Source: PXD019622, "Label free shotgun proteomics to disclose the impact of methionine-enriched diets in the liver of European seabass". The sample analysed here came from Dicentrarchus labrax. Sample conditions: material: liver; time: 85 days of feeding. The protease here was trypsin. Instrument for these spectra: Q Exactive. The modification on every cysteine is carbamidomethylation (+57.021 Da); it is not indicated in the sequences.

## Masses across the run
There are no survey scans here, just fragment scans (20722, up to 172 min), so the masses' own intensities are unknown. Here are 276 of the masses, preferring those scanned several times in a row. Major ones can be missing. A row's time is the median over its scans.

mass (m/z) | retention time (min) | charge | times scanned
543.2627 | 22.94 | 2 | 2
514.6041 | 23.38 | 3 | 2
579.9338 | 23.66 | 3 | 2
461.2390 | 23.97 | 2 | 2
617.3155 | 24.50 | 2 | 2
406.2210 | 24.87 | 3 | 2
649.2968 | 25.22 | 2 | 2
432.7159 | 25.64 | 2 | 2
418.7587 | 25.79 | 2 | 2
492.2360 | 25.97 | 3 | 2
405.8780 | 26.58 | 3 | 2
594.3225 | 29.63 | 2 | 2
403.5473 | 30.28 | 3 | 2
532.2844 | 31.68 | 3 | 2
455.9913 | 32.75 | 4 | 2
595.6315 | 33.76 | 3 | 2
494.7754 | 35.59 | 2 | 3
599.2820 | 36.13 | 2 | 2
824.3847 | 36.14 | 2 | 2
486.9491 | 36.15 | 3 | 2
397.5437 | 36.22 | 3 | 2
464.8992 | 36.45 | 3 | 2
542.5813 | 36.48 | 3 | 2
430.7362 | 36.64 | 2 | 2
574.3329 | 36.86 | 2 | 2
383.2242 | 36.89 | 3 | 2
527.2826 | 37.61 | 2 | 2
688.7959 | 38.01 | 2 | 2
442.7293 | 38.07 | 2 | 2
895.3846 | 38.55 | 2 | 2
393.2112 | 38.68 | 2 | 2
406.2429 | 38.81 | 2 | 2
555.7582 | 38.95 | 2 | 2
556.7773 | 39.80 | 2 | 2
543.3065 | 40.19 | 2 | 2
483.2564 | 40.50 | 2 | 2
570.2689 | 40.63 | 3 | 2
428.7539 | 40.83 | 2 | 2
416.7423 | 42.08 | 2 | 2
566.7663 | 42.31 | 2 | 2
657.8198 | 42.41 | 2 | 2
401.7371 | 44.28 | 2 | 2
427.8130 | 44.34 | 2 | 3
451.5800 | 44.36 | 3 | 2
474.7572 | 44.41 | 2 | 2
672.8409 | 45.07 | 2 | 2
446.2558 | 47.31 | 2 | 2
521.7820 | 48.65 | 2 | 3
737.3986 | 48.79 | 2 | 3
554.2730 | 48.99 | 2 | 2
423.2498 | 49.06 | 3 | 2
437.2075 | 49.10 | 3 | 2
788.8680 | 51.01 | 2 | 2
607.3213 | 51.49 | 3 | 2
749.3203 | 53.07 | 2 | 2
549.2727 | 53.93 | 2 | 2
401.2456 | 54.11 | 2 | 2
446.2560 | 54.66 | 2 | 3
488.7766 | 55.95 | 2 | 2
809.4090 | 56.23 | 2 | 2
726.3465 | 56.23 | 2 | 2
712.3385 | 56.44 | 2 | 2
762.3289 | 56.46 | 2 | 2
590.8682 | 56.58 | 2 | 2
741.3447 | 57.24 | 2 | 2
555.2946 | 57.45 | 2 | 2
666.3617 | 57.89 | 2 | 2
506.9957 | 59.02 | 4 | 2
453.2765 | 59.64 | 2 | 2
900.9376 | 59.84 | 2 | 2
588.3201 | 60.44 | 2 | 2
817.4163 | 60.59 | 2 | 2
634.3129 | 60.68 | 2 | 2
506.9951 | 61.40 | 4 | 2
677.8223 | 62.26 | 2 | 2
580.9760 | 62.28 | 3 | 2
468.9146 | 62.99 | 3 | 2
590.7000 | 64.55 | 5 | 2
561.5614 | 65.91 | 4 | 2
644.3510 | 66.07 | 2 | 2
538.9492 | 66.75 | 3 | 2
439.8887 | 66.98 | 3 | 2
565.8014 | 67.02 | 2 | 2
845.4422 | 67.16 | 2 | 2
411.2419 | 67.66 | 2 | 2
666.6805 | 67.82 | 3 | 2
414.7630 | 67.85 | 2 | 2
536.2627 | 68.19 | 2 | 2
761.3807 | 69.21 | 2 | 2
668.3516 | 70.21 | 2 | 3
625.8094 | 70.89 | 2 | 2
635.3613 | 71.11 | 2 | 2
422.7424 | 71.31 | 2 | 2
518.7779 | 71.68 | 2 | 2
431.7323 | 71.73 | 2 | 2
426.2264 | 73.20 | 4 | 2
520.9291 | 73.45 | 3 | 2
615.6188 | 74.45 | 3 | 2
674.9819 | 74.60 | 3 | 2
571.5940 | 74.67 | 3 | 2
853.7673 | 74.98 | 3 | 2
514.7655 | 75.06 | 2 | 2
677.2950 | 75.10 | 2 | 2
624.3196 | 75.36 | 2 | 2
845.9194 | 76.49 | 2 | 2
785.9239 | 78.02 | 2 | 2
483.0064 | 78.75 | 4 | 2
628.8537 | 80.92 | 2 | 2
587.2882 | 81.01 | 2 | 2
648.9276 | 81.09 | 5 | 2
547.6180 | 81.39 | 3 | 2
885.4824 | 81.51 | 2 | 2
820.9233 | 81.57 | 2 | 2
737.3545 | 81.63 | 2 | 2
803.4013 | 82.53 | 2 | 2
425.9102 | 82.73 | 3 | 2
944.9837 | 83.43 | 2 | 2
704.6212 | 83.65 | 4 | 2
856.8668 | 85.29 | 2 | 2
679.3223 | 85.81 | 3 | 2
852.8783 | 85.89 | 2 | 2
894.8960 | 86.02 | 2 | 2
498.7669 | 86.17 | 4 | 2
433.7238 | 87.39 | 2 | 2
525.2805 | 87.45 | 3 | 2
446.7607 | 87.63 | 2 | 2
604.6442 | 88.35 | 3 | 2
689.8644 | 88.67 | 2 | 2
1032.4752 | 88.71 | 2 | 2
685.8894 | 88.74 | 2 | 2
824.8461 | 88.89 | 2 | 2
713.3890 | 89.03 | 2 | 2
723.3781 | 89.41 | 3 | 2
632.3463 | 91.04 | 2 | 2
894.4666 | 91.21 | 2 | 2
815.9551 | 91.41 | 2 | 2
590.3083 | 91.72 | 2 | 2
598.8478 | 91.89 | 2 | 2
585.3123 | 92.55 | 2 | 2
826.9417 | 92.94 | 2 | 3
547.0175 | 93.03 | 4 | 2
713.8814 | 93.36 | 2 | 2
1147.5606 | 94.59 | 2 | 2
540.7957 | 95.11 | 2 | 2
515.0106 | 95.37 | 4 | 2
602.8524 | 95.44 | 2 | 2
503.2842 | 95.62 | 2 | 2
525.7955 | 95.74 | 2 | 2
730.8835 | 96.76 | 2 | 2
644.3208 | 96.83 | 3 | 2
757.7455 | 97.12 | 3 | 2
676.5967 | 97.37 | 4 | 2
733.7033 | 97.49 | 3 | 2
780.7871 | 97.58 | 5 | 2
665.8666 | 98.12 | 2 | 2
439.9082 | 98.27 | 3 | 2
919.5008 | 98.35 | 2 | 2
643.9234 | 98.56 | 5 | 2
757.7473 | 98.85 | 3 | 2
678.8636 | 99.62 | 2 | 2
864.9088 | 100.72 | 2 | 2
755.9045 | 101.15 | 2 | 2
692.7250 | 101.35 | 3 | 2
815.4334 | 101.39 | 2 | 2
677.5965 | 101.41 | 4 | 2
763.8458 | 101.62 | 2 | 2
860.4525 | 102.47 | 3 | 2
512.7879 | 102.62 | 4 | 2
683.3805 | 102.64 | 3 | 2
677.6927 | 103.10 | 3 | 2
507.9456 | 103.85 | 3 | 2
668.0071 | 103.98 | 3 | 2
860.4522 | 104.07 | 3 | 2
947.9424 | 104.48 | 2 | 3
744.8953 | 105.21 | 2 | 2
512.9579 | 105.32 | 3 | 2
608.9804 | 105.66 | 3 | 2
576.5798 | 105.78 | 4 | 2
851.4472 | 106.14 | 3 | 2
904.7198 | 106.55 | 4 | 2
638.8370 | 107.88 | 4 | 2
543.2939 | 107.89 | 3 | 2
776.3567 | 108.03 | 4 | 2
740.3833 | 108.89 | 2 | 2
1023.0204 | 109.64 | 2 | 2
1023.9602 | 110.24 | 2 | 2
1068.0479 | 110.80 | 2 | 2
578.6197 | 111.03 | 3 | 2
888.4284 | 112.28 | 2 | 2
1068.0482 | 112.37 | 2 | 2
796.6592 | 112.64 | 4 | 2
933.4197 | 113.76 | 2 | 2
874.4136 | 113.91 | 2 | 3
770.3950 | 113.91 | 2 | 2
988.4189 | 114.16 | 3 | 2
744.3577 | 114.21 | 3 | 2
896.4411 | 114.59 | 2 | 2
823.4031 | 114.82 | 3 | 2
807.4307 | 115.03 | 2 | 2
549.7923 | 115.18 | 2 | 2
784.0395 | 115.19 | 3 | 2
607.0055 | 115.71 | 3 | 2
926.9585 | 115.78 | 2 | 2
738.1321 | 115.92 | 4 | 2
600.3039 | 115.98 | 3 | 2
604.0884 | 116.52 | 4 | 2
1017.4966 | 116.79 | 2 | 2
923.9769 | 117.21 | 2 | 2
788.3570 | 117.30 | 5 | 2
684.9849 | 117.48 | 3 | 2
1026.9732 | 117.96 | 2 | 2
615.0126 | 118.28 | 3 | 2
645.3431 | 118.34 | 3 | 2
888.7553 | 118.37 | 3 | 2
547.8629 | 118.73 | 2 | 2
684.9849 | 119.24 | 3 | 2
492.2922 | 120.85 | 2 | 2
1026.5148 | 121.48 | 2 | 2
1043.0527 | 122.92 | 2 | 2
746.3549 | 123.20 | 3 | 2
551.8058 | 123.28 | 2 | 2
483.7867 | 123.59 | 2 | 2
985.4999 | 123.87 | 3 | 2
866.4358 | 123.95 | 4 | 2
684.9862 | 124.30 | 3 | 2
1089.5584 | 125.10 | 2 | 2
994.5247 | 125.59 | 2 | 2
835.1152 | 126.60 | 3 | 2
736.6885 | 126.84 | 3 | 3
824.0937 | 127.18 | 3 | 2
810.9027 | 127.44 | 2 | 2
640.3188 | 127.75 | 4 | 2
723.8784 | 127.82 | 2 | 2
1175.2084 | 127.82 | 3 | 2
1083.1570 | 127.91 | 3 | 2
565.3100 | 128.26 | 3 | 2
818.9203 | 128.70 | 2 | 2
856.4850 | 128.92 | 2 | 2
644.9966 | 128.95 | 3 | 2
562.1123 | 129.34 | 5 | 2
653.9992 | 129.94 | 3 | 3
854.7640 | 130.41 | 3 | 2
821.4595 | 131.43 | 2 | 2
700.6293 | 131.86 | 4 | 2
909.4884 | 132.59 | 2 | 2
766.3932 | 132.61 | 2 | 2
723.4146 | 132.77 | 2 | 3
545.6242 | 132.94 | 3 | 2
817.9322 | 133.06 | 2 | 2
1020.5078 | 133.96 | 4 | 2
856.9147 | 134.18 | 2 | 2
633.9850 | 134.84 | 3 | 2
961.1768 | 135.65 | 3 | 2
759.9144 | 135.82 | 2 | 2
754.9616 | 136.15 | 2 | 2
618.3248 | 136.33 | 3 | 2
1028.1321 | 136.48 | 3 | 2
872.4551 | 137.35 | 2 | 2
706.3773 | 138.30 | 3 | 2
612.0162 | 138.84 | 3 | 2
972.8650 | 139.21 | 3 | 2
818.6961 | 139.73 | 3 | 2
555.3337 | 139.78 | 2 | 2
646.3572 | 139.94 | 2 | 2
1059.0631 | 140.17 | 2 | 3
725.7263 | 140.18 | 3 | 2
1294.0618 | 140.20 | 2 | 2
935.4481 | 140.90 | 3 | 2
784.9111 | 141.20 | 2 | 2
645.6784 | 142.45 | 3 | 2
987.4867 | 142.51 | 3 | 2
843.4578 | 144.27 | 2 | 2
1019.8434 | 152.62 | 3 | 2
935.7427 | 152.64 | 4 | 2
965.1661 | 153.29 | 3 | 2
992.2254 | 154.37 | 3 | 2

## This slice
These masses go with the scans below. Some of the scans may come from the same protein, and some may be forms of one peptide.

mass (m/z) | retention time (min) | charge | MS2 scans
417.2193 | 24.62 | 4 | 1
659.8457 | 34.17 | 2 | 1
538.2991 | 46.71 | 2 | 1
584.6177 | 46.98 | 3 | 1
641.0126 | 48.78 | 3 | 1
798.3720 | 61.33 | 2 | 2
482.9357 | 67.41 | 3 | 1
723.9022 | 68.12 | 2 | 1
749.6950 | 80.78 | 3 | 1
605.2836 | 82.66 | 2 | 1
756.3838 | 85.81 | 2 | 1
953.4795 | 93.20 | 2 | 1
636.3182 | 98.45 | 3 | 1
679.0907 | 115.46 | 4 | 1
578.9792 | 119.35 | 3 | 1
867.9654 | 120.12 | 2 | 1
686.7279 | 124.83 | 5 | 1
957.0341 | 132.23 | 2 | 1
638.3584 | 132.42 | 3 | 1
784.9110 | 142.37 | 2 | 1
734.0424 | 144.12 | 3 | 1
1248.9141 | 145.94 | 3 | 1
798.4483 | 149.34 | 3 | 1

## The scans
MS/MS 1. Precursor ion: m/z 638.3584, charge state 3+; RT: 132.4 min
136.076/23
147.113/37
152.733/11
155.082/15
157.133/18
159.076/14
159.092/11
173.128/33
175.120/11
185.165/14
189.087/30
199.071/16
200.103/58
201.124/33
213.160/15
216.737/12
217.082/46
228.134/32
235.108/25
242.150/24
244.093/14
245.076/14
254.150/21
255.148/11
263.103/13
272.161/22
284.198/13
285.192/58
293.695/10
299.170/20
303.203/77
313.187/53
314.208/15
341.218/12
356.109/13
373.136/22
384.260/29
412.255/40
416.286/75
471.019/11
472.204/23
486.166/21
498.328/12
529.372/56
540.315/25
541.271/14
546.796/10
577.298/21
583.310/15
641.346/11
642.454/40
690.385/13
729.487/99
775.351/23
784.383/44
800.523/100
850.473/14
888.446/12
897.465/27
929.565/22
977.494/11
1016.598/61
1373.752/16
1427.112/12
Ion assignments: y1 = 147.113 | internal AS = 159.076 | internal IS-CO = 173.128 | internal IV-CO = 185.165 | internal SE-CO = 189.087 | internal SE-H2O = 199.071 | b3 = 200.103 | internal IS = 201.124 | internal IV = 213.160 | internal SE = 217.082 | internal VQ = 228.134 | internal GAI = 242.150 | internal ED = 245.076 | internal ASL-H2O = 254.150 | internal ASL = 272.161 | internal AIV = 284.198 | y3-H2O = 285.192 | y3 = 303.203 | b4 = 313.187 | internal SLI = 314.208 | internal IVQ = 341.218 | internal QED = 373.136 | a5 = 384.260 | b5 = 412.255 | y4 = 416.286 | internal VQED = 472.204 | y5 = 529.372 | b6 = 540.315 | y6 = 642.454 | y7 = 729.487 | b8 = 784.383 | y8 = 800.523 | b9 = 897.465 | y9 = 929.565 | y10 = 1016.598 | y13 = 1373.752
Sequences that fit: {"AGAIVQEDISEASLIIGVK": "confident"}

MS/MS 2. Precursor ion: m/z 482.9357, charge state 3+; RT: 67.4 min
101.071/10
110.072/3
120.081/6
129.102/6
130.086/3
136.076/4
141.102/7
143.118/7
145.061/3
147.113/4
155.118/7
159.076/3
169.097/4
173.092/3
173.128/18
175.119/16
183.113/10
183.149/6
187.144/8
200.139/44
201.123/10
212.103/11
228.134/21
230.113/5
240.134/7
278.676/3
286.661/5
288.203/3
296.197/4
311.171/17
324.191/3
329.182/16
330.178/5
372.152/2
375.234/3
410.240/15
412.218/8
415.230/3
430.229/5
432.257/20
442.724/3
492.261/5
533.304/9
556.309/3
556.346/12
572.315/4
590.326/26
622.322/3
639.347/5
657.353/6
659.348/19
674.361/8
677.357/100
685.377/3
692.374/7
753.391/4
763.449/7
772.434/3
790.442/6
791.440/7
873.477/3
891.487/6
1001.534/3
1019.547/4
Ion assignments: immonium Q = 101.071 | internal SG = 145.061 | internal GT = 159.076 | internal TV-CO = 173.128 | y1 = 175.119 | internal TV-H2O = 183.113 | a2 = 200.139 | internal TV = 201.123 | internal QT-H2O = 212.103 | b2 = 228.134 | internal QT = 230.113 | y6-H2O^2 = 286.661 | y2 = 288.203 | b3-H2O = 311.171 | b3 = 329.182 | y7-H2O^2 = 330.178 | y3 = 375.234 | b4-H2O = 410.240 | y4-NH3 = 415.230 | internal TVQT = 430.229 | y4 = 432.257 | y5 = 533.304 | b5 = 556.309 | y6-H2O = 572.315 | y6 = 590.326 | b6-H2O = 639.347 | b6 = 657.353 | y7-H2O = 659.348 | y7 = 677.357 | y8-H2O = 772.434 | y8 = 790.442 | y9-H2O = 873.477 | y9 = 891.487 | y10-H2O = 1001.534 | y10 = 1019.547
Sequences that fit: {"NITVQTISGTGSLR": "confident"}

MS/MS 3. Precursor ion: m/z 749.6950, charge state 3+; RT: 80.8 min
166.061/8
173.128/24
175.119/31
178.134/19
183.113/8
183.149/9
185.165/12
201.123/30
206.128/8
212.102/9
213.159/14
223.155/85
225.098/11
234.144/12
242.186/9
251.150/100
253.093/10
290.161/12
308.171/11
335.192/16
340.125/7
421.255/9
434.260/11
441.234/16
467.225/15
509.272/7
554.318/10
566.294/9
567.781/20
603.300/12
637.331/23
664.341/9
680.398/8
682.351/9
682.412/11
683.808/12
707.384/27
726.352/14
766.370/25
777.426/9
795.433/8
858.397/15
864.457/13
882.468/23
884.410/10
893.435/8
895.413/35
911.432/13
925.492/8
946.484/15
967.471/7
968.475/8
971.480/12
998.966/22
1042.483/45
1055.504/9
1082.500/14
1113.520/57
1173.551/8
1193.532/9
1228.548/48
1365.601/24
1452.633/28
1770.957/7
Ion assignments: internal LS-CO = 173.128 | y1 = 175.119 | internal LS-H2O = 183.113 | internal LS = 201.123 | a2 = 223.155 | internal SH = 225.098 | b2 = 251.150 | internal HD = 253.093 | b3-H2O = 290.161 | b3 = 308.171 | internal SHD = 340.125 | b4 = 421.255 | y3 = 467.225 | y4 = 566.294 | b11^2 = 567.781 | b12^2 = 603.300 | y5 = 637.331 | b7-H2O = 664.341 | b7 = 682.351 | y6 = 766.370 | b8-H2O = 777.426 | b8 = 795.433 | b9-H2O = 864.457 | b9 = 882.468 | y7 = 895.413 | y18^2 = 998.966 | y8 = 1042.483 | y19^2 = 1055.504 | y9 = 1113.520 | y10 = 1228.548 | y11 = 1365.601 | y12 = 1452.633
Sequences that fit: {"HLGLSSSISHDAFEEAVYER": "confident"}

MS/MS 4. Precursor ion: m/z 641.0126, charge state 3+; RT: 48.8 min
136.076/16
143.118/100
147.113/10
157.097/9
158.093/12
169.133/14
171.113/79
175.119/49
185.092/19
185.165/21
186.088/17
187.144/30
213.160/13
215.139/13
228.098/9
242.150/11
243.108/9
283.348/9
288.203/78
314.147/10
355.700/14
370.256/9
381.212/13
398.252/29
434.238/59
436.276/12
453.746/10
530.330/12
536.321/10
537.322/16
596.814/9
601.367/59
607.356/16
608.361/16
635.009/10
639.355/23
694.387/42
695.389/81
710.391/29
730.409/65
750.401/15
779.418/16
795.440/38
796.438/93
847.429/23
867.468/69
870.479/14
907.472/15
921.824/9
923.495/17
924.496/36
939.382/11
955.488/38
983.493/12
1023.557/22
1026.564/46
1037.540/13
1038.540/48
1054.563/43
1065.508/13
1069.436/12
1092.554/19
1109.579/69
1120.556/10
Ion assignments: y1-NH3 = 158.093 | y1 = 175.119 | internal AAV = 242.150 | y2 = 288.203 | b8^2 = 355.700 | a4 = 370.256 | b4 = 398.252 | y7^2 = 434.238 | y4 = 530.330 | y5 = 601.367 | p-H2O^3 = 635.009 | b7 = 639.355 | b8 = 710.391 | y6 = 730.409 | b9-H2O = 779.418 | y7 = 867.468 | b11 = 955.488 | y9 = 1023.557 | a12 = 1026.564 | b12-NH3 = 1037.540 | b12 = 1054.563
Sequences that fit: {"RAAVPSGASTGVHEALELR": "confident"}

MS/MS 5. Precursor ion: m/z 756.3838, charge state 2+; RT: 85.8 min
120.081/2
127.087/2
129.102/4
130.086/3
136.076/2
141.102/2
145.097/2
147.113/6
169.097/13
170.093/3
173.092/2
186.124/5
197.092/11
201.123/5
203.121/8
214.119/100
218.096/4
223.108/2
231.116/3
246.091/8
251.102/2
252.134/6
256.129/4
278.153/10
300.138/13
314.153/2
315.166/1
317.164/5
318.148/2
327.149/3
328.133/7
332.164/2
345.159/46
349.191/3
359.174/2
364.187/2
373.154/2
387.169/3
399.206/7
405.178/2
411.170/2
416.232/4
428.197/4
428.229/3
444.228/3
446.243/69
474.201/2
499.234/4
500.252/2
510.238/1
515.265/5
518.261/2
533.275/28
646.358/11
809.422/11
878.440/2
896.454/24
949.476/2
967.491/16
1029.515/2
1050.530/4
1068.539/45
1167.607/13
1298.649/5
Ion assignments: y1-H2O = 129.102 | y1-NH3 = 130.086 | immonium Y = 136.076 | internal PA-CO = 141.102 | internal TA-CO = 145.097 | y1 = 147.113 | internal PA = 169.097 | internal TA = 173.092 | a2 = 186.124 | b2-NH3 = 197.092 | internal VT = 201.123 | internal MV-CO = 203.121 | b2 = 214.119 | internal NM-CO = 218.096 | internal SY-CO = 223.108 | internal MV = 231.116 | internal NM = 246.091 | internal SY = 251.102 | internal SPA = 256.129 | y2 = 278.153 | internal PAM = 300.138 | a3 = 317.164 | b3-H2O = 327.149 | b3-NH3 = 328.133 | y3-NH3 = 332.164 | b3 = 345.159 | y3 = 349.191 | internal SYL = 364.187 | internal SPAM = 387.169 | a4 = 416.232 | b4 = 444.228 | y4 = 446.243 | y5-H2O = 515.265 | y5 = 533.275 | y6 = 646.358 | y7 = 809.422 | y8-H2O = 878.440 | y8 = 896.454 | y9-H2O = 949.476 | y9 = 967.491 | y10-H2O = 1050.530 | y10 = 1068.539 | y11 = 1167.607 | y12 = 1298.649
Sequences that fit: {"VNMVTASYLSPAMK": "confident"}

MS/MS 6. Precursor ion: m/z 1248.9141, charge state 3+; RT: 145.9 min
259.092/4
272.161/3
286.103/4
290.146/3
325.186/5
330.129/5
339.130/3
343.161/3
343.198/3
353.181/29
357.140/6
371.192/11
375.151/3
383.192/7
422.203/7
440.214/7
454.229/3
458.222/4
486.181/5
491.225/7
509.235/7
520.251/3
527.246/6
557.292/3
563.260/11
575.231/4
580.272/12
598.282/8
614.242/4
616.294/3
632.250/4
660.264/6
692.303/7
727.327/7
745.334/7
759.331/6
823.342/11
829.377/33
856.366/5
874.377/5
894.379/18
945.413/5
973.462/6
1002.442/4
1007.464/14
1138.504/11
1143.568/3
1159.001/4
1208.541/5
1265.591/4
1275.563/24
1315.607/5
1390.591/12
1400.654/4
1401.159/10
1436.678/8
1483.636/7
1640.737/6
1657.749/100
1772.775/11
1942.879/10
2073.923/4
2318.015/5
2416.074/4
Ion assignments: internal EE = 259.092 | internal GIT = 272.161 | y2 = 290.146 | internal AEE = 330.129 | internal VNE = 343.161 | a3 = 343.198 | b3-H2O = 353.181 | b3 = 371.192 | internal SSAE = 375.151 | internal GLDP = 383.192 | b4-H2O = 440.214 | b4 = 458.222 | internal PGIDH = 520.251 | b5-H2O = 527.246 | y4 = 563.260 | b6-H2O = 598.282 | b6 = 616.294 | y5 = 692.303 | b7-H2O = 727.327 | b7 = 745.334 | y6 = 823.342 | y14^2 = 829.377 | b8-H2O = 856.366 | b8 = 874.377 | y7 = 894.379 | b9 = 945.413 | b10 = 1002.442 | y8 = 1007.464 | y9 = 1138.504 | y20^2 = 1159.001 | y21^2 = 1208.541 | y10 = 1275.563 | y23^2 = 1315.607 | y11 = 1390.591 | y25^2 = 1400.654 | y25^2+i = 1401.159 | y14 = 1657.749 | y15 = 1772.775 | y17 = 1942.879 | y18 = 2073.923 | y21 = 2416.074
Sequences that fit: {"ELQSSAEEAGITIVNEMGLDPGIDHMLAMECIDR": "confident"}

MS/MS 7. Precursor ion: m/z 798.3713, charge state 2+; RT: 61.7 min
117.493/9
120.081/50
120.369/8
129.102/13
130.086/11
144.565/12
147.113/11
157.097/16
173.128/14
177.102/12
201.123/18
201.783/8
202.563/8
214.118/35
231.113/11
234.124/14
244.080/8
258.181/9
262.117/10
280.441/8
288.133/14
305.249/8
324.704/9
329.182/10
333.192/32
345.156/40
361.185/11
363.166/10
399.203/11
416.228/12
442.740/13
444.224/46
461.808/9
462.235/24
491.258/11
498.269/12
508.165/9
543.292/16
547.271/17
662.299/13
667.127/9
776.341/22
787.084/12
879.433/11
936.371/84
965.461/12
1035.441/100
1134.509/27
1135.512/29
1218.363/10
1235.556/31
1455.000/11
Ion assignments: immonium F = 120.081 | a2 = 129.102 | y1-NH3 = 130.086 | y1 = 147.113 | b2 = 157.097 | y2-NH3 = 201.123 | b3 = 214.118 | internal GGF = 262.117 | y3-H2O = 329.182 | a4 = 333.192 | b4 = 361.185 | internal GGFT = 363.166 | b5-H2O = 444.224 | b5 = 462.235 | b6-H2O = 543.292 | y5 = 547.271 | y6 = 662.299 | y7 = 776.341 | y8 = 936.371 | y9 = 1035.441 | y10 = 1134.509 | y10+i = 1135.512 | y11 = 1235.556
Sequences that fit: {"VGGFTVVCNDAEEAK": "confident"}

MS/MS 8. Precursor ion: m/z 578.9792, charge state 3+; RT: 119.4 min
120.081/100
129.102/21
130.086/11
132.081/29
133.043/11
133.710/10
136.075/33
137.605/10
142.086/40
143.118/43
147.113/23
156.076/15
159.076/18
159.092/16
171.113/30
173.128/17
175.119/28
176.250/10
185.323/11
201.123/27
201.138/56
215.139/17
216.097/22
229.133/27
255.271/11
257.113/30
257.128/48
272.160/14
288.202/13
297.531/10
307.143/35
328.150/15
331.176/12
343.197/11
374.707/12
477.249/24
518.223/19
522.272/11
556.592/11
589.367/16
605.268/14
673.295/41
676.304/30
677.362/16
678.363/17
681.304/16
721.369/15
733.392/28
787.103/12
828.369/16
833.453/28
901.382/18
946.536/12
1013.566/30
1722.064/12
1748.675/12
Ion assignments: immonium F = 120.081 | y1-H2O = 129.102 | y1-NH3 = 130.086 | immonium C(cam) = 133.043 | y1 = 147.113 | b2 = 216.097 | internal SLA = 272.160 | y2 = 307.143 | y4 = 477.249 | b6 = 605.268 | b7 = 676.304 | y6 = 677.362 | y8 = 833.453 | y9 = 946.536
Sequences that fit: {"SQFGANAILGVSLAVCK": "confident"}

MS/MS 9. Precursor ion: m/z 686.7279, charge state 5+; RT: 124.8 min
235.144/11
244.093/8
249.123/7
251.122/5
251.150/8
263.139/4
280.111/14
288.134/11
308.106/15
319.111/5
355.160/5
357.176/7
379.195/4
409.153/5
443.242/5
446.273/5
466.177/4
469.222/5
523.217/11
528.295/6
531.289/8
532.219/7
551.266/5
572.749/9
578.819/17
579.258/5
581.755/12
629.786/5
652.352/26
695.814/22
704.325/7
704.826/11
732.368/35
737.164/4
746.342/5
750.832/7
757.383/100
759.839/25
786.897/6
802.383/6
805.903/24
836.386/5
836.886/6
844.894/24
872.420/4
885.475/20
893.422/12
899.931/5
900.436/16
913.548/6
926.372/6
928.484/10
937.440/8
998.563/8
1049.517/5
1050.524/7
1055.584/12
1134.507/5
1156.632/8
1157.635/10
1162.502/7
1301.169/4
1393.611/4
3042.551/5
Ion assignments: internal DQ = 244.093 | internal FT = 249.123 | internal FC-CO = 280.111 | internal FC = 308.106 | internal PEQ = 355.160 | internal IDQ = 357.176 | y6^2 = 379.195 | internal CFT = 409.153 | y7^2 = 443.242 | internal CFTG = 466.177 | b9-H2O^2 = 523.217 | y9^2 = 528.295 | y4 = 531.289 | b9^2 = 532.219 | b10-H2O^2 = 572.749 | y10^2 = 578.819 | b10^2 = 581.755 | b11-NH3^2 = 629.786 | y11^2 = 652.352 | b12^2 = 695.814 | y12^2 = 732.368 | b13-H2O^2 = 750.832 | y6 = 757.383 | b13^2 = 759.839 | y13^2 = 805.903 | b15-NH3^2 = 836.386 | b15-NH3^2+i = 836.886 | b15^2 = 844.894 | y7 = 885.475 | y15^2 = 899.931 | b8 = 926.372 | y8 = 998.563 | y9 = 1055.584 | a10 = 1134.507 | y10 = 1156.632 | y10+i = 1157.635 | b10 = 1162.502
Sequences that fit: {"EGSSHNWQHVIDQIGMFCFTGLKPEQVER": "confident"}

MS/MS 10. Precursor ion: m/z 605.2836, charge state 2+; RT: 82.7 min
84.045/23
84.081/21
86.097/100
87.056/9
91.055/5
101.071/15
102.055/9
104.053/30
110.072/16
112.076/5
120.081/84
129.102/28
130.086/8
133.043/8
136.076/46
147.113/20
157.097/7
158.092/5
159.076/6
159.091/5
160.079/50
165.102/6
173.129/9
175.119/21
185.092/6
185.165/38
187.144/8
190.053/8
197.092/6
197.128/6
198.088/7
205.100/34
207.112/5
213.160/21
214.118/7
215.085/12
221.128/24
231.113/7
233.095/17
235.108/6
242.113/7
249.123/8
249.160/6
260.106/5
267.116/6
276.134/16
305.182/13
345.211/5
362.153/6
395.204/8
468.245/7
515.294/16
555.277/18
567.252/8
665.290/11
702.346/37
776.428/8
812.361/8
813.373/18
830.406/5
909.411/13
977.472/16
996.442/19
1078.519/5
Ion assignments: immonium Q-NH3 = 84.045 | immonium K-NH3 = 84.081 | immonium Q = 101.071 | immonium M = 104.053 | immonium F = 120.081 | y1-H2O = 129.102 | y1-NH3 = 130.086 | immonium Y = 136.076 | y1 = 147.113 | a2 = 205.100 | b2-H2O = 215.085 | b2 = 233.095 | y3 = 305.182 | b3-H2O = 362.153 | y4 = 468.245 | y5 = 555.277 | y6 = 702.346 | y7-NH3 = 813.373 | y7 = 830.406 | y8 = 977.472 | y9 = 1078.519
Sequences that fit: {"MTFQFSYGTK": "confident"}

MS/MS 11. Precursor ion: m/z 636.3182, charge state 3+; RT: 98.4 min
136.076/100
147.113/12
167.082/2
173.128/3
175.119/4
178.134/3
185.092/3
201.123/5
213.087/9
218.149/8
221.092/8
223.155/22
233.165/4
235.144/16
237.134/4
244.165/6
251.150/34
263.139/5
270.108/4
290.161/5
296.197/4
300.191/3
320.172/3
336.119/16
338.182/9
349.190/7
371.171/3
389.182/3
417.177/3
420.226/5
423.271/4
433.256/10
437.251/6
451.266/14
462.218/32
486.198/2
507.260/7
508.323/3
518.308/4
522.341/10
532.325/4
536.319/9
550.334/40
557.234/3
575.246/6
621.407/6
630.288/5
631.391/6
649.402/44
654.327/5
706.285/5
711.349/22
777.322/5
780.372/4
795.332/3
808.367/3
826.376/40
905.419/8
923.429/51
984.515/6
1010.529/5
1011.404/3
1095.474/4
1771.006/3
Ion assignments: immonium Y = 136.076 | y1 = 147.113 | internal DP-CO = 185.092 | y2-NH3 = 201.123 | internal DP = 213.087 | y2 = 218.149 | internal YG = 221.092 | a2 = 223.155 | internal VY-CO = 235.144 | b2 = 251.150 | internal VY = 263.139 | internal GDP = 270.108 | internal SLV = 300.191 | b3-H2O = 320.172 | internal YGD = 336.119 | b3 = 338.182 | y3 = 349.190 | internal PN[+0.9840]GF = 417.177 | y4 = 420.226 | a4 = 423.271 | b4-H2O = 433.256 | b4 = 451.266 | y9^2 = 462.218 | y5 = 507.260 | a5 = 522.341 | b5-H2O = 532.325 | b5 = 550.334 | internal PN[+0.9840]GFSA = 575.246 | a6 = 621.407 | b6-H2O = 631.391 | b6 = 649.402 | y6 = 654.327 | y7 = 711.349 | y8-H2O = 808.367 | y8 = 826.376 | y9-H2O = 905.419 | y9 = 923.429 | b9 = 984.515 | y11 = 1095.474
Sequences that fit: {"HISLVVYGDPN[+0.9840]GFSAMAK": "confident"}

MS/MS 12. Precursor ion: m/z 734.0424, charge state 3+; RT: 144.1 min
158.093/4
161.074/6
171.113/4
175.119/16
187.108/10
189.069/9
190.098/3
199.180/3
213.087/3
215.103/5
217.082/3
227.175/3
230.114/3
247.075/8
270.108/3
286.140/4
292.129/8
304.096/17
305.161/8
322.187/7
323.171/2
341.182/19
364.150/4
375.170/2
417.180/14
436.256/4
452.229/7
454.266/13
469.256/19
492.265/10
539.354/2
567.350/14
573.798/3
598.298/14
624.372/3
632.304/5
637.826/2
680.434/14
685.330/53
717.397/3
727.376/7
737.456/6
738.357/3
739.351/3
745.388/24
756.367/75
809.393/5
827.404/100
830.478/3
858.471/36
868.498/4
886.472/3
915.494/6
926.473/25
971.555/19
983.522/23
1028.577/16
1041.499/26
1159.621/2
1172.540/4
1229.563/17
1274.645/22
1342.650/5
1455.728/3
Ion assignments: y1-NH3 = 158.093 | internal GM-CO = 161.074 | internal IG = 171.113 | y1 = 175.119 | internal DV-CO = 187.108 | internal GM = 189.069 | internal II-CO = 199.180 | internal PD = 213.087 | internal DV = 215.103 | internal SE = 217.082 | internal II = 227.175 | internal AAS = 230.114 | internal MD = 247.075 | internal DVA = 286.140 | b3 = 292.129 | internal GMD = 304.096 | y2-NH3 = 305.161 | y2 = 322.187 | internal PDK = 341.182 | internal SEF = 364.150 | internal IGMD = 417.180 | y3-NH3 = 452.229 | internal PDKI = 454.266 | y3 = 469.256 | internal PDKII = 567.350 | y4 = 598.298 | b6 = 632.304 | b12^2 = 637.826 | internal PDKIII = 680.434 | y5 = 685.330 | a7 = 717.397 | b7-H2O = 727.376 | y6-H2O = 738.357 | b7 = 745.388 | y6 = 756.367 | y7-H2O = 809.393 | y7 = 827.404 | a8 = 830.478 | b8 = 858.471 | y8 = 926.473 | b9 = 971.555 | b10 = 1028.577 | y9 = 1041.499 | b11 = 1159.621 | y10 = 1172.540 | y11 = 1229.563 | b12 = 1274.645 | y12 = 1342.650 | y13 = 1455.728
Sequences that fit: {"AGYPDKIIIGMDVAASEFFR": "confident"}

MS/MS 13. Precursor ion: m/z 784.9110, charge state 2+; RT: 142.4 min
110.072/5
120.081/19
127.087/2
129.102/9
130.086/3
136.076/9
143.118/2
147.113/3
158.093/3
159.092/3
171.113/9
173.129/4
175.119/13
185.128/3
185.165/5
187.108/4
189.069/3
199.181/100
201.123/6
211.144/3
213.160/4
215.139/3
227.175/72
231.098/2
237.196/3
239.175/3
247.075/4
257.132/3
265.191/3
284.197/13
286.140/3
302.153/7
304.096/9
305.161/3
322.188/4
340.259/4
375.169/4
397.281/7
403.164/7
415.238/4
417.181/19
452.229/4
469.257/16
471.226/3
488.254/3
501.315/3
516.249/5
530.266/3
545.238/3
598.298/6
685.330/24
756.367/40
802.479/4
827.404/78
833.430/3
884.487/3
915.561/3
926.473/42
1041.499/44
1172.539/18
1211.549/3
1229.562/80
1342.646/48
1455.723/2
Compared with scan 12, this peptide measures about 631.30 Da lighter. Recurring here: scan 12's y6, y7, y8, y9, y10, y11, y12 and y13. Shifted by that mass: scan 12's b8 to 227.175 (b2 here), b9 to 340.259 (b3 here), b10 to 397.281 (b4 here).
Ion assignments: immonium F = 120.081 | internal IG-CO = 143.118 | y1-NH3 = 158.093 | internal IG = 171.113 | y1 = 175.119 | internal GM = 189.069 | a2 = 199.181 | b2 = 227.175 | internal MD = 247.075 | internal IIG = 284.197 | internal DVA = 286.140 | internal IGM = 302.153 | internal GMD = 304.096 | y2-NH3 = 305.161 | y2 = 322.188 | b3 = 340.259 | b4 = 397.281 | internal GMDV = 403.164 | internal IIGM = 415.238 | internal IGMD = 417.181 | y3-NH3 = 452.229 | y3 = 469.257 | y4 = 598.298 | y5 = 685.330 | y6 = 756.367 | y7 = 827.404 | b9 = 884.487 | y8 = 926.473 | y9 = 1041.499 | y10 = 1172.539 | y11-H2O = 1211.549 | y11 = 1229.562 | y12 = 1342.646 | y13 = 1455.723
Sequences that fit: {"IIIGMDVAASEFFR": "confident"}

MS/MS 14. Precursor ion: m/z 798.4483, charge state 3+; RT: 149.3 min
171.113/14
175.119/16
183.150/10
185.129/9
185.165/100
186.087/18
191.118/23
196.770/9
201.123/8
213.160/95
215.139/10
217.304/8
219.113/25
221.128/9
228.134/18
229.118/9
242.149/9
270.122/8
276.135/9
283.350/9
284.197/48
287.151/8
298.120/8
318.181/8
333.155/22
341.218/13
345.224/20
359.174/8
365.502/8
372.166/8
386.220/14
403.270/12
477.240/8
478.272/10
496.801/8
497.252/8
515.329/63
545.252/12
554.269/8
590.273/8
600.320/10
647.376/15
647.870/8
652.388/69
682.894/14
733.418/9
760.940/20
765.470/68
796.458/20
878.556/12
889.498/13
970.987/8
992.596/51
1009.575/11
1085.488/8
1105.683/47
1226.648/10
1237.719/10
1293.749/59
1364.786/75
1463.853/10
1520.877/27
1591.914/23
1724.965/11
Ion assignments: internal VA = 171.113 | y1 = 175.119 | a2 = 185.165 | internal GQ = 186.087 | internal AF-CO = 191.118 | b2 = 213.160 | internal AF = 219.113 | internal IN = 228.134 | internal AFG = 276.135 | b3 = 284.197 | y6-NH3^2 = 318.181 | internal FGQ = 333.155 | internal INI = 341.218 | y3 = 345.224 | internal MIN = 359.174 | internal GQW = 372.166 | y9^2 = 496.801 | y5 = 515.329 | y12^2 = 647.376 | y6 = 652.388 | y13^2 = 682.894 | y15^2 = 760.940 | y7 = 765.470 | y16^2 = 796.458 | y8 = 878.556 | y17^2 = 889.498 | y9 = 992.596 | y10 = 1105.683 | y12 = 1293.749 | y13 = 1364.786 | y14 = 1463.853 | y15 = 1520.877 | y16 = 1591.914
Sequences that fit: {"IVAFGQWAGVAGMINILHGLGLR": "confident"}

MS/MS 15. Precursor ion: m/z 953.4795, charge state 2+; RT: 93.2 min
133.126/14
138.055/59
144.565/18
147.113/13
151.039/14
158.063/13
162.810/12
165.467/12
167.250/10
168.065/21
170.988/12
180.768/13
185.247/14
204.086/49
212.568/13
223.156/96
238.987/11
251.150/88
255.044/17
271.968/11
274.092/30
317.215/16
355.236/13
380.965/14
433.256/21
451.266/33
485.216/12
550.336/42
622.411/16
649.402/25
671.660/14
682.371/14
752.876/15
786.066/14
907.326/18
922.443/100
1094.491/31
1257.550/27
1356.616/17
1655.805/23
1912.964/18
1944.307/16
Relative to scan 11, this peptide measures about 0.99 Da lighter. Shared peaks include that scan's b2, b4, b5, b6 and y1. Shifted by that mass: scan 11's y9 to 922.443, y11 to 1094.491.
Ion assignments: y1 = 147.113 | a2 = 223.156 | b2 = 251.150 | b4-H2O = 433.256 | b4 = 451.266 | b5 = 550.336 | b6 = 649.402 | y9 = 922.443 | y11 = 1094.491 | y12 = 1257.550 | y13 = 1356.616 | y16 = 1655.805
Sequences that fit: {"HISLVVYGDPNGFSAMAK": "fairly confident"}

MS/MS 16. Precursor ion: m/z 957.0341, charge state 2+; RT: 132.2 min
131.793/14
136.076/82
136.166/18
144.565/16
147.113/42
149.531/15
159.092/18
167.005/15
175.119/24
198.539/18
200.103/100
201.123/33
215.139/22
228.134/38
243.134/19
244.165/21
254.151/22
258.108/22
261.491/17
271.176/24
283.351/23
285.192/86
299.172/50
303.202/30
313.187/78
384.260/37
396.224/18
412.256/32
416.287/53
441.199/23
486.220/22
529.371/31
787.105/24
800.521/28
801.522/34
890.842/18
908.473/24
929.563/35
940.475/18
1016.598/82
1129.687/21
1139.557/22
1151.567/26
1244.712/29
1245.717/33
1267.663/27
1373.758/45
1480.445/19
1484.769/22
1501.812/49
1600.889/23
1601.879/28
The same neutral mass as scan 1, in a different charge state and at about the same time. Shared peaks include that scan's y1, y3, y4, y5, y8, y9, y10 and y13.
Ion assignments: y1 = 147.113 | b3 = 200.103 | internal IS = 201.123 | internal VQ = 228.134 | internal QE = 258.108 | y3-H2O = 285.192 | y3 = 303.202 | b4 = 313.187 | a5 = 384.260 | b5 = 412.256 | y4 = 416.287 | internal QEDI = 486.220 | y5 = 529.371 | y8 = 800.521 | y9 = 929.563 | y10 = 1016.598 | y11 = 1129.687 | y12 = 1244.712 | y12+i = 1245.717 | y13 = 1373.758 | y14 = 1501.812 | y15 = 1600.889 | y15+i = 1601.879
Sequences that fit: {"AGAIVQEDISEASLIIGVK": "confident"}

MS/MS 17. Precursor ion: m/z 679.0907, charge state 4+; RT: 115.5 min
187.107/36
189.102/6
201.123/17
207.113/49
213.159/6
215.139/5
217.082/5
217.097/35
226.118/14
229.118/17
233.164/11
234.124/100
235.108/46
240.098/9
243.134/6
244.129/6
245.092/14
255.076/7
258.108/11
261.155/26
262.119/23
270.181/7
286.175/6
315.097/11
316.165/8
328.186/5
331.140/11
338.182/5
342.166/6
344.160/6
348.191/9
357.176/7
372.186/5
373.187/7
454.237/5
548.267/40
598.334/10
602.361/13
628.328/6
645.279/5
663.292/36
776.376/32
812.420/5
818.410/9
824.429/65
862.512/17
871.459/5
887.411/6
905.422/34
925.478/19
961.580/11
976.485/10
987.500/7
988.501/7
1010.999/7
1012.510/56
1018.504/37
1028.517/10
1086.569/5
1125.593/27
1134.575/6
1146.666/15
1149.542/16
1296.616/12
Ion assignments: a2 = 234.124 | y2-NH3 = 244.129 | b2-NH3 = 245.092 | y2 = 261.155 | b2 = 262.119 | internal SVV = 286.175 | internal VVE = 328.186 | b3-H2O = 331.140 | internal VEQ = 357.176 | y3-H2O = 372.186 | y5 = 548.267 | y6-H2O = 645.279 | y6 = 663.292 | y7 = 776.376 | b21^3 = 818.410 | y8-H2O = 887.411 | y8 = 905.422 | y17-NH3^2 = 1010.999 | y9 = 1018.504 | y10 = 1149.542 | y11 = 1296.616
Sequences that fit: {"NFSVVEQEKIDKFMLELDGTENK": "fairly confident"}

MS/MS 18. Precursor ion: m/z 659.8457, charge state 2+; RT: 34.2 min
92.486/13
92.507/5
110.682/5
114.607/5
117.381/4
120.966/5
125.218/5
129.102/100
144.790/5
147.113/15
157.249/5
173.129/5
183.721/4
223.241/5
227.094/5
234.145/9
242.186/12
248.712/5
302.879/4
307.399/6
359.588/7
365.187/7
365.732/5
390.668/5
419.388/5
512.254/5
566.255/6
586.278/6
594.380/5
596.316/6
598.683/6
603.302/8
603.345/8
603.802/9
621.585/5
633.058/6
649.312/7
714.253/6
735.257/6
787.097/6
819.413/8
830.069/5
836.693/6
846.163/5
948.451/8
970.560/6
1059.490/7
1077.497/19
Ion assignments: y1-H2O = 129.102 | y1 = 147.113 | y2 = 234.145 | b2 = 242.186 | y3 = 365.187 | y4 = 512.254 | y10^2 = 603.302 | y10^2+i = 603.802 | y5 = 649.312 | y7 = 819.413 | y9-H2O = 1059.490 | y9 = 1077.497
Sequences that fit: {"LKEEGLHFMSK": "confident"}

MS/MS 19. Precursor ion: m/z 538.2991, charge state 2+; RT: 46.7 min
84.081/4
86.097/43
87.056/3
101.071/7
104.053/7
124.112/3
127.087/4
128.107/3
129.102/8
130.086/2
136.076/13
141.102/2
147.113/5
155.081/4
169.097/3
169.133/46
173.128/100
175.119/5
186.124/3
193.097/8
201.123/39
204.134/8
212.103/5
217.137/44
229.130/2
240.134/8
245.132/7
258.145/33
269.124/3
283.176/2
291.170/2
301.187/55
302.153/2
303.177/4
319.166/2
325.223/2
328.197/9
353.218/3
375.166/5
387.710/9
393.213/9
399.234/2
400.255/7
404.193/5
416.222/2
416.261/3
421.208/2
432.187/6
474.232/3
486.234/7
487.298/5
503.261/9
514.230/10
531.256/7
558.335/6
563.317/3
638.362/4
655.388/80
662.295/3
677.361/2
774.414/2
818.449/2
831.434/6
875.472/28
Ion assignments: immonium L/I = 86.097 | immonium Y = 136.076 | internal PA-CO = 141.102 | internal PA = 169.097 | a2 = 173.128 | y1 = 175.119 | b2 = 201.123 | y2-NH3 = 229.130 | b3-H2O = 240.134 | b3 = 258.145 | y3 = 303.177 | y7^2 = 328.197 | internal PAAI = 353.218 | a4 = 393.213 | y4-NH3 = 399.234 | y4 = 416.261 | b4 = 421.208 | y5 = 487.298 | y6 = 558.335 | y7-NH3 = 638.362 | y7 = 655.388 | y8 = 818.449 | y9 = 875.472
Sequences that fit: {"TVGYPAAIGAR": "confident"}
Probable second peptide in the scan: IMGPNYVPGK/2 at m/z 538.28, with y1 = 147.113 | y2 = 204.134 | b2 = 245.132 | y3 = 301.187 | b3 = 302.153 | y4 = 400.255 | y5 = 563.317 | y6 = 677.361 | y7 = 774.414 | y8 = 831.434

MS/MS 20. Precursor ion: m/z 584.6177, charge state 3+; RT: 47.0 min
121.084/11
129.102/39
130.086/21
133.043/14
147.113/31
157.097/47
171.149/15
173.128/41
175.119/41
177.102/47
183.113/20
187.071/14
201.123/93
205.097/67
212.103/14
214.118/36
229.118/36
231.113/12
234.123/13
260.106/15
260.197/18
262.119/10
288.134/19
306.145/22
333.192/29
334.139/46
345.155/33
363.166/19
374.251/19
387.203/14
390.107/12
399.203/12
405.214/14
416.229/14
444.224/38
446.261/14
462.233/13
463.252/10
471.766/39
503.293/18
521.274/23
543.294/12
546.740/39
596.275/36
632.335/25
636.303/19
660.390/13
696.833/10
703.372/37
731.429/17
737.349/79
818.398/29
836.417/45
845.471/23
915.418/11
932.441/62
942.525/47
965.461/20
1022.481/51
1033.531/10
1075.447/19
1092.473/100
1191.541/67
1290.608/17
Compared with scan 7, the neutral mass is about 156.10 Da heavier. Shared peaks include scan 7's b2, b3 and b5. Shifted by that mass: that scan's y5 to 703.372 (y6 here), y6 to 818.398 (y7 here), y7 to 932.441 (y8 here), y8 to 1092.473 (y9 here), y9 to 1191.541 (y10 here).
Ion assignments: a2 = 129.102 | immonium C(cam) = 133.043 | b2 = 157.097 | y1 = 175.119 | b3 = 214.118 | internal GGF = 262.119 | internal GFT-H2O = 288.134 | internal GFT = 306.145 | internal GGFT = 363.166 | y3 = 374.251 | internal CND = 390.107 | internal GFTV = 405.214 | b5-H2O = 444.224 | b5 = 462.233 | y4 = 503.293 | b6-H2O = 543.294 | y9^2 = 546.740 | y10^2 = 596.275 | y5 = 632.335 | y6 = 703.372 | y7 = 818.398 | y8-NH3 = 915.418 | y8 = 932.441 | y9-NH3 = 1075.447 | y9 = 1092.473 | y10 = 1191.541 | y11 = 1290.608
Sequences that fit: {"VGGFTVVCNDAEEAKR": "confident"}

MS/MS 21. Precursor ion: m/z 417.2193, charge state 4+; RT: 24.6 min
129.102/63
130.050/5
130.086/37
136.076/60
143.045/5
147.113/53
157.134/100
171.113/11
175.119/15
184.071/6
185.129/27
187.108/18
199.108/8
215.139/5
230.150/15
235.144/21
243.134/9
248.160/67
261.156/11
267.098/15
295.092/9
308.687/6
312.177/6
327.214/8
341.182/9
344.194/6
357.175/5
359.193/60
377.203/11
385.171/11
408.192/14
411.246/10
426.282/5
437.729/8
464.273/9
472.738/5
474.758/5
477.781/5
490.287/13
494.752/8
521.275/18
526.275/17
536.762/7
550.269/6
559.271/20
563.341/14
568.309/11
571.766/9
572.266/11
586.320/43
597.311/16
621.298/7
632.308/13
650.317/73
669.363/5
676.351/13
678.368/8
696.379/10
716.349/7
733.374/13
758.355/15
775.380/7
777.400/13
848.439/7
Ion assignments: y1-H2O = 129.102 | y1-NH3 = 130.086 | y1 = 147.113 | y2-H2O = 230.150 | y2 = 248.160 | internal GLR = 327.214 | y3-H2O = 359.193 | y3 = 377.203 | internal PTGE = 385.171 | internal VGLR = 426.282 | y8^2 = 437.729 | internal GLRH = 464.273 | y4 = 490.287 | y12^2 = 669.363 | y6 = 676.351 | b7-NH3 = 775.380 | y7 = 777.400
Sequences that fit: {"NDVGLRHPTGELETK": "confident"}
Probable second peptide in the scan: YVGSM[+15.9949]VADVHR/3 at m/z 417.20, with y1 = 175.119 | y2 = 312.177 | y3 = 411.246 | y4 = 526.275 | y5 = 597.311 | y6 = 696.379

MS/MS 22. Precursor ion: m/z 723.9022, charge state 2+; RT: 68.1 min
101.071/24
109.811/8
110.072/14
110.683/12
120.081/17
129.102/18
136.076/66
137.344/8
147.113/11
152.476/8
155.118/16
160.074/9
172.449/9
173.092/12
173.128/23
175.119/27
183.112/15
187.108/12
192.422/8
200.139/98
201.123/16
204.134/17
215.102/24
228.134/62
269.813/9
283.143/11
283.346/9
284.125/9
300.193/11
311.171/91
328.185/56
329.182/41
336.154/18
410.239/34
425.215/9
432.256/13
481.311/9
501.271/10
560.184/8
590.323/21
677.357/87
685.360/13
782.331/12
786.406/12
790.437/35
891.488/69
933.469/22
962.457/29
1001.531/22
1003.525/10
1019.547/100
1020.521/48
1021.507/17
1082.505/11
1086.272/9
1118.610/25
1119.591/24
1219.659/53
Same neutral mass as scan 2, in a different charge state. Recurring here: that scan's b3, y1, y4, y6, y7, y8, y9 and y10.
Ion assignments: immonium Q = 101.071 | internal TV-CO = 173.128 | y1 = 175.119 | internal TV-H2O = 183.112 | a2 = 200.139 | internal TV = 201.123 | b2 = 228.134 | b3-H2O = 311.171 | b3 = 329.182 | b4-H2O = 410.239 | y4 = 432.256 | y10-H2O^2 = 501.271 | y6 = 590.323 | y7 = 677.357 | y8 = 790.437 | y9 = 891.488 | y10-H2O = 1001.531 | y10 = 1019.547 | y11 = 1118.610 | y12 = 1219.659
Sequences that fit: {"NITVQTISGTGSLR": "confident"}

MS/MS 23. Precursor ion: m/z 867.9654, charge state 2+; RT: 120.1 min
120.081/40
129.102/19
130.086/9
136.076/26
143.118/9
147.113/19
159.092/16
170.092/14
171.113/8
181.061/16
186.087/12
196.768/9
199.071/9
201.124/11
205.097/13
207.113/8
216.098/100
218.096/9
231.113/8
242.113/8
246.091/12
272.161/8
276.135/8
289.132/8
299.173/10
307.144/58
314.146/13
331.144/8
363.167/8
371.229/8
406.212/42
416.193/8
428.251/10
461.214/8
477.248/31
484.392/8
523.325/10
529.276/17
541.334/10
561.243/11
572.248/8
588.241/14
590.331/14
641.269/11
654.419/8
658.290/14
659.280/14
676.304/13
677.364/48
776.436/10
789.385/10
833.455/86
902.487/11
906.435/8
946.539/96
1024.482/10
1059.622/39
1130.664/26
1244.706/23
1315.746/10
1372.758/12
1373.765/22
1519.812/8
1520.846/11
Same neutral mass as scan 8, at another charge. Shared peaks include scan 8's b2, b7, y1, y2, y4, y6, y8 and y9.
Ion assignments: immonium F = 120.081 | y1-H2O = 129.102 | y1-NH3 = 130.086 | internal LG-CO = 143.118 | y1 = 147.113 | internal LG = 171.113 | internal AN = 186.087 | b2-NH3 = 199.071 | internal SL = 201.124 | internal FG = 205.097 | b2 = 216.098 | internal SLA = 272.161 | internal QF = 276.135 | y2-H2O = 289.132 | internal NAI = 299.173 | y2 = 307.144 | internal GANA = 314.146 | internal AVC = 331.144 | b3 = 363.167 | internal VSLA = 371.229 | y3 = 406.212 | y4 = 477.248 | b6-NH3 = 588.241 | y5 = 590.331 | b7-H2O = 658.290 | b7-NH3 = 659.280 | b7 = 676.304 | y6 = 677.364 | y7 = 776.436 | b8 = 789.385 | y8 = 833.455 | y9 = 946.539 | y10 = 1059.622 | y11 = 1130.664 | y12 = 1244.706 | y13 = 1315.746 | y14 = 1372.758
Sequences that fit: {"SQFGANAILGVSLAVCK": "confident"}

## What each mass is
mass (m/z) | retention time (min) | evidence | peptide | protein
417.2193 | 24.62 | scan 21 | NDVGLRHPTGELETK | aass
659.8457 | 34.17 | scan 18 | LKEEGLHFMSK | aass
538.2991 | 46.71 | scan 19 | TVGYPAAIGAR | aass
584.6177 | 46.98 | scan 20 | VGGFTVVCNDAEEAKR | Aspartate aminotransferase (A0A8C4EX55)
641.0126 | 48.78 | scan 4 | RAAVPSGASTGVHEALELR | Beta-enolase (A0A8C4E093)
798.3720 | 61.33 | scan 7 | VGGFTVVCNDAEEAK | Aspartate aminotransferase (A0A8C4EX55)
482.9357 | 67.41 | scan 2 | NITVQTISGTGSLR | Aspartate aminotransferase (A0A8C4EX55)
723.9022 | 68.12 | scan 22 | NITVQTISGTGSLR | Aspartate aminotransferase (A0A8C4EX55)
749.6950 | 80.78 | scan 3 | HLGLSSSISHDAFEEAVYER | aass
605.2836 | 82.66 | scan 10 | MTFQFSYGTK | POTRA domain-containing protein (A0A8C4DSE8)
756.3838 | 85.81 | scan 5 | VNMVTASYLSPAMK | aass
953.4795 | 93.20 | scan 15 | HISLVVYGDPNGFSAMAK | aass
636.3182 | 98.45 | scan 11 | HISLVVYGDPN[+0.9840]GFSAMAK | aass
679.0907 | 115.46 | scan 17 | NFSVVEQEKIDKFMLELDGTENK | Beta-enolase (A0A8C4E093)
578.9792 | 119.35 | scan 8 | SQFGANAILGVSLAVCK | Beta-enolase (A0A8C4E093)
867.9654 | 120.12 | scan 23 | SQFGANAILGVSLAVCK | Beta-enolase (A0A8C4E093)
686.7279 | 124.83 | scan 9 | EGSSHNWQHVIDQIGMFCFTGLKPEQVER | Aspartate aminotransferase (A0A8C4EX55)
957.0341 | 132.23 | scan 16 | AGAIVQEDISEASLIIGVK | aass
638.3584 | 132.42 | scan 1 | AGAIVQEDISEASLIIGVK | aass
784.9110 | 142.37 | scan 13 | IIIGMDVAASEFFR | Beta-enolase (A0A8C4E093)
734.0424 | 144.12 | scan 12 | AGYPDKIIIGMDVAASEFFR | Beta-enolase (A0A8C4E093)
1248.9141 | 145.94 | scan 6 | ELQSSAEEAGITIVNEMGLDPGIDHMLAMECIDR | aass
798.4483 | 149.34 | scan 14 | IVAFGQWAGVAGMINILHGLGLR | aass

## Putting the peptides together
- Scans 1, 3, 5, 6, 11, 14, 15, 16, 18, 19 and 21: 9 peptides of Alpha-aminoadipic semialdehyde synthase, mitochondrial (aass, A0A8C4FA07). These scans cover residues 78-96, 150-172, 585-632, 781-800, 854-897 and 925-935 of its 940 residues.
- Scans 2, 7, 9, 20 and 22: 4 peptides of Aspartate aminotransferase (LOC127351628, A0A8C4EX55). These scans cover residues 125-138, 287-302 and 364-392 of its 429 residues.
- Scans 4, 8, 12, 13, 17 and 23: 5 peptides of Beta-enolase (A0A8C4E093). These scans cover residues 59-77, 108-147 and 261-280 of its 478 residues.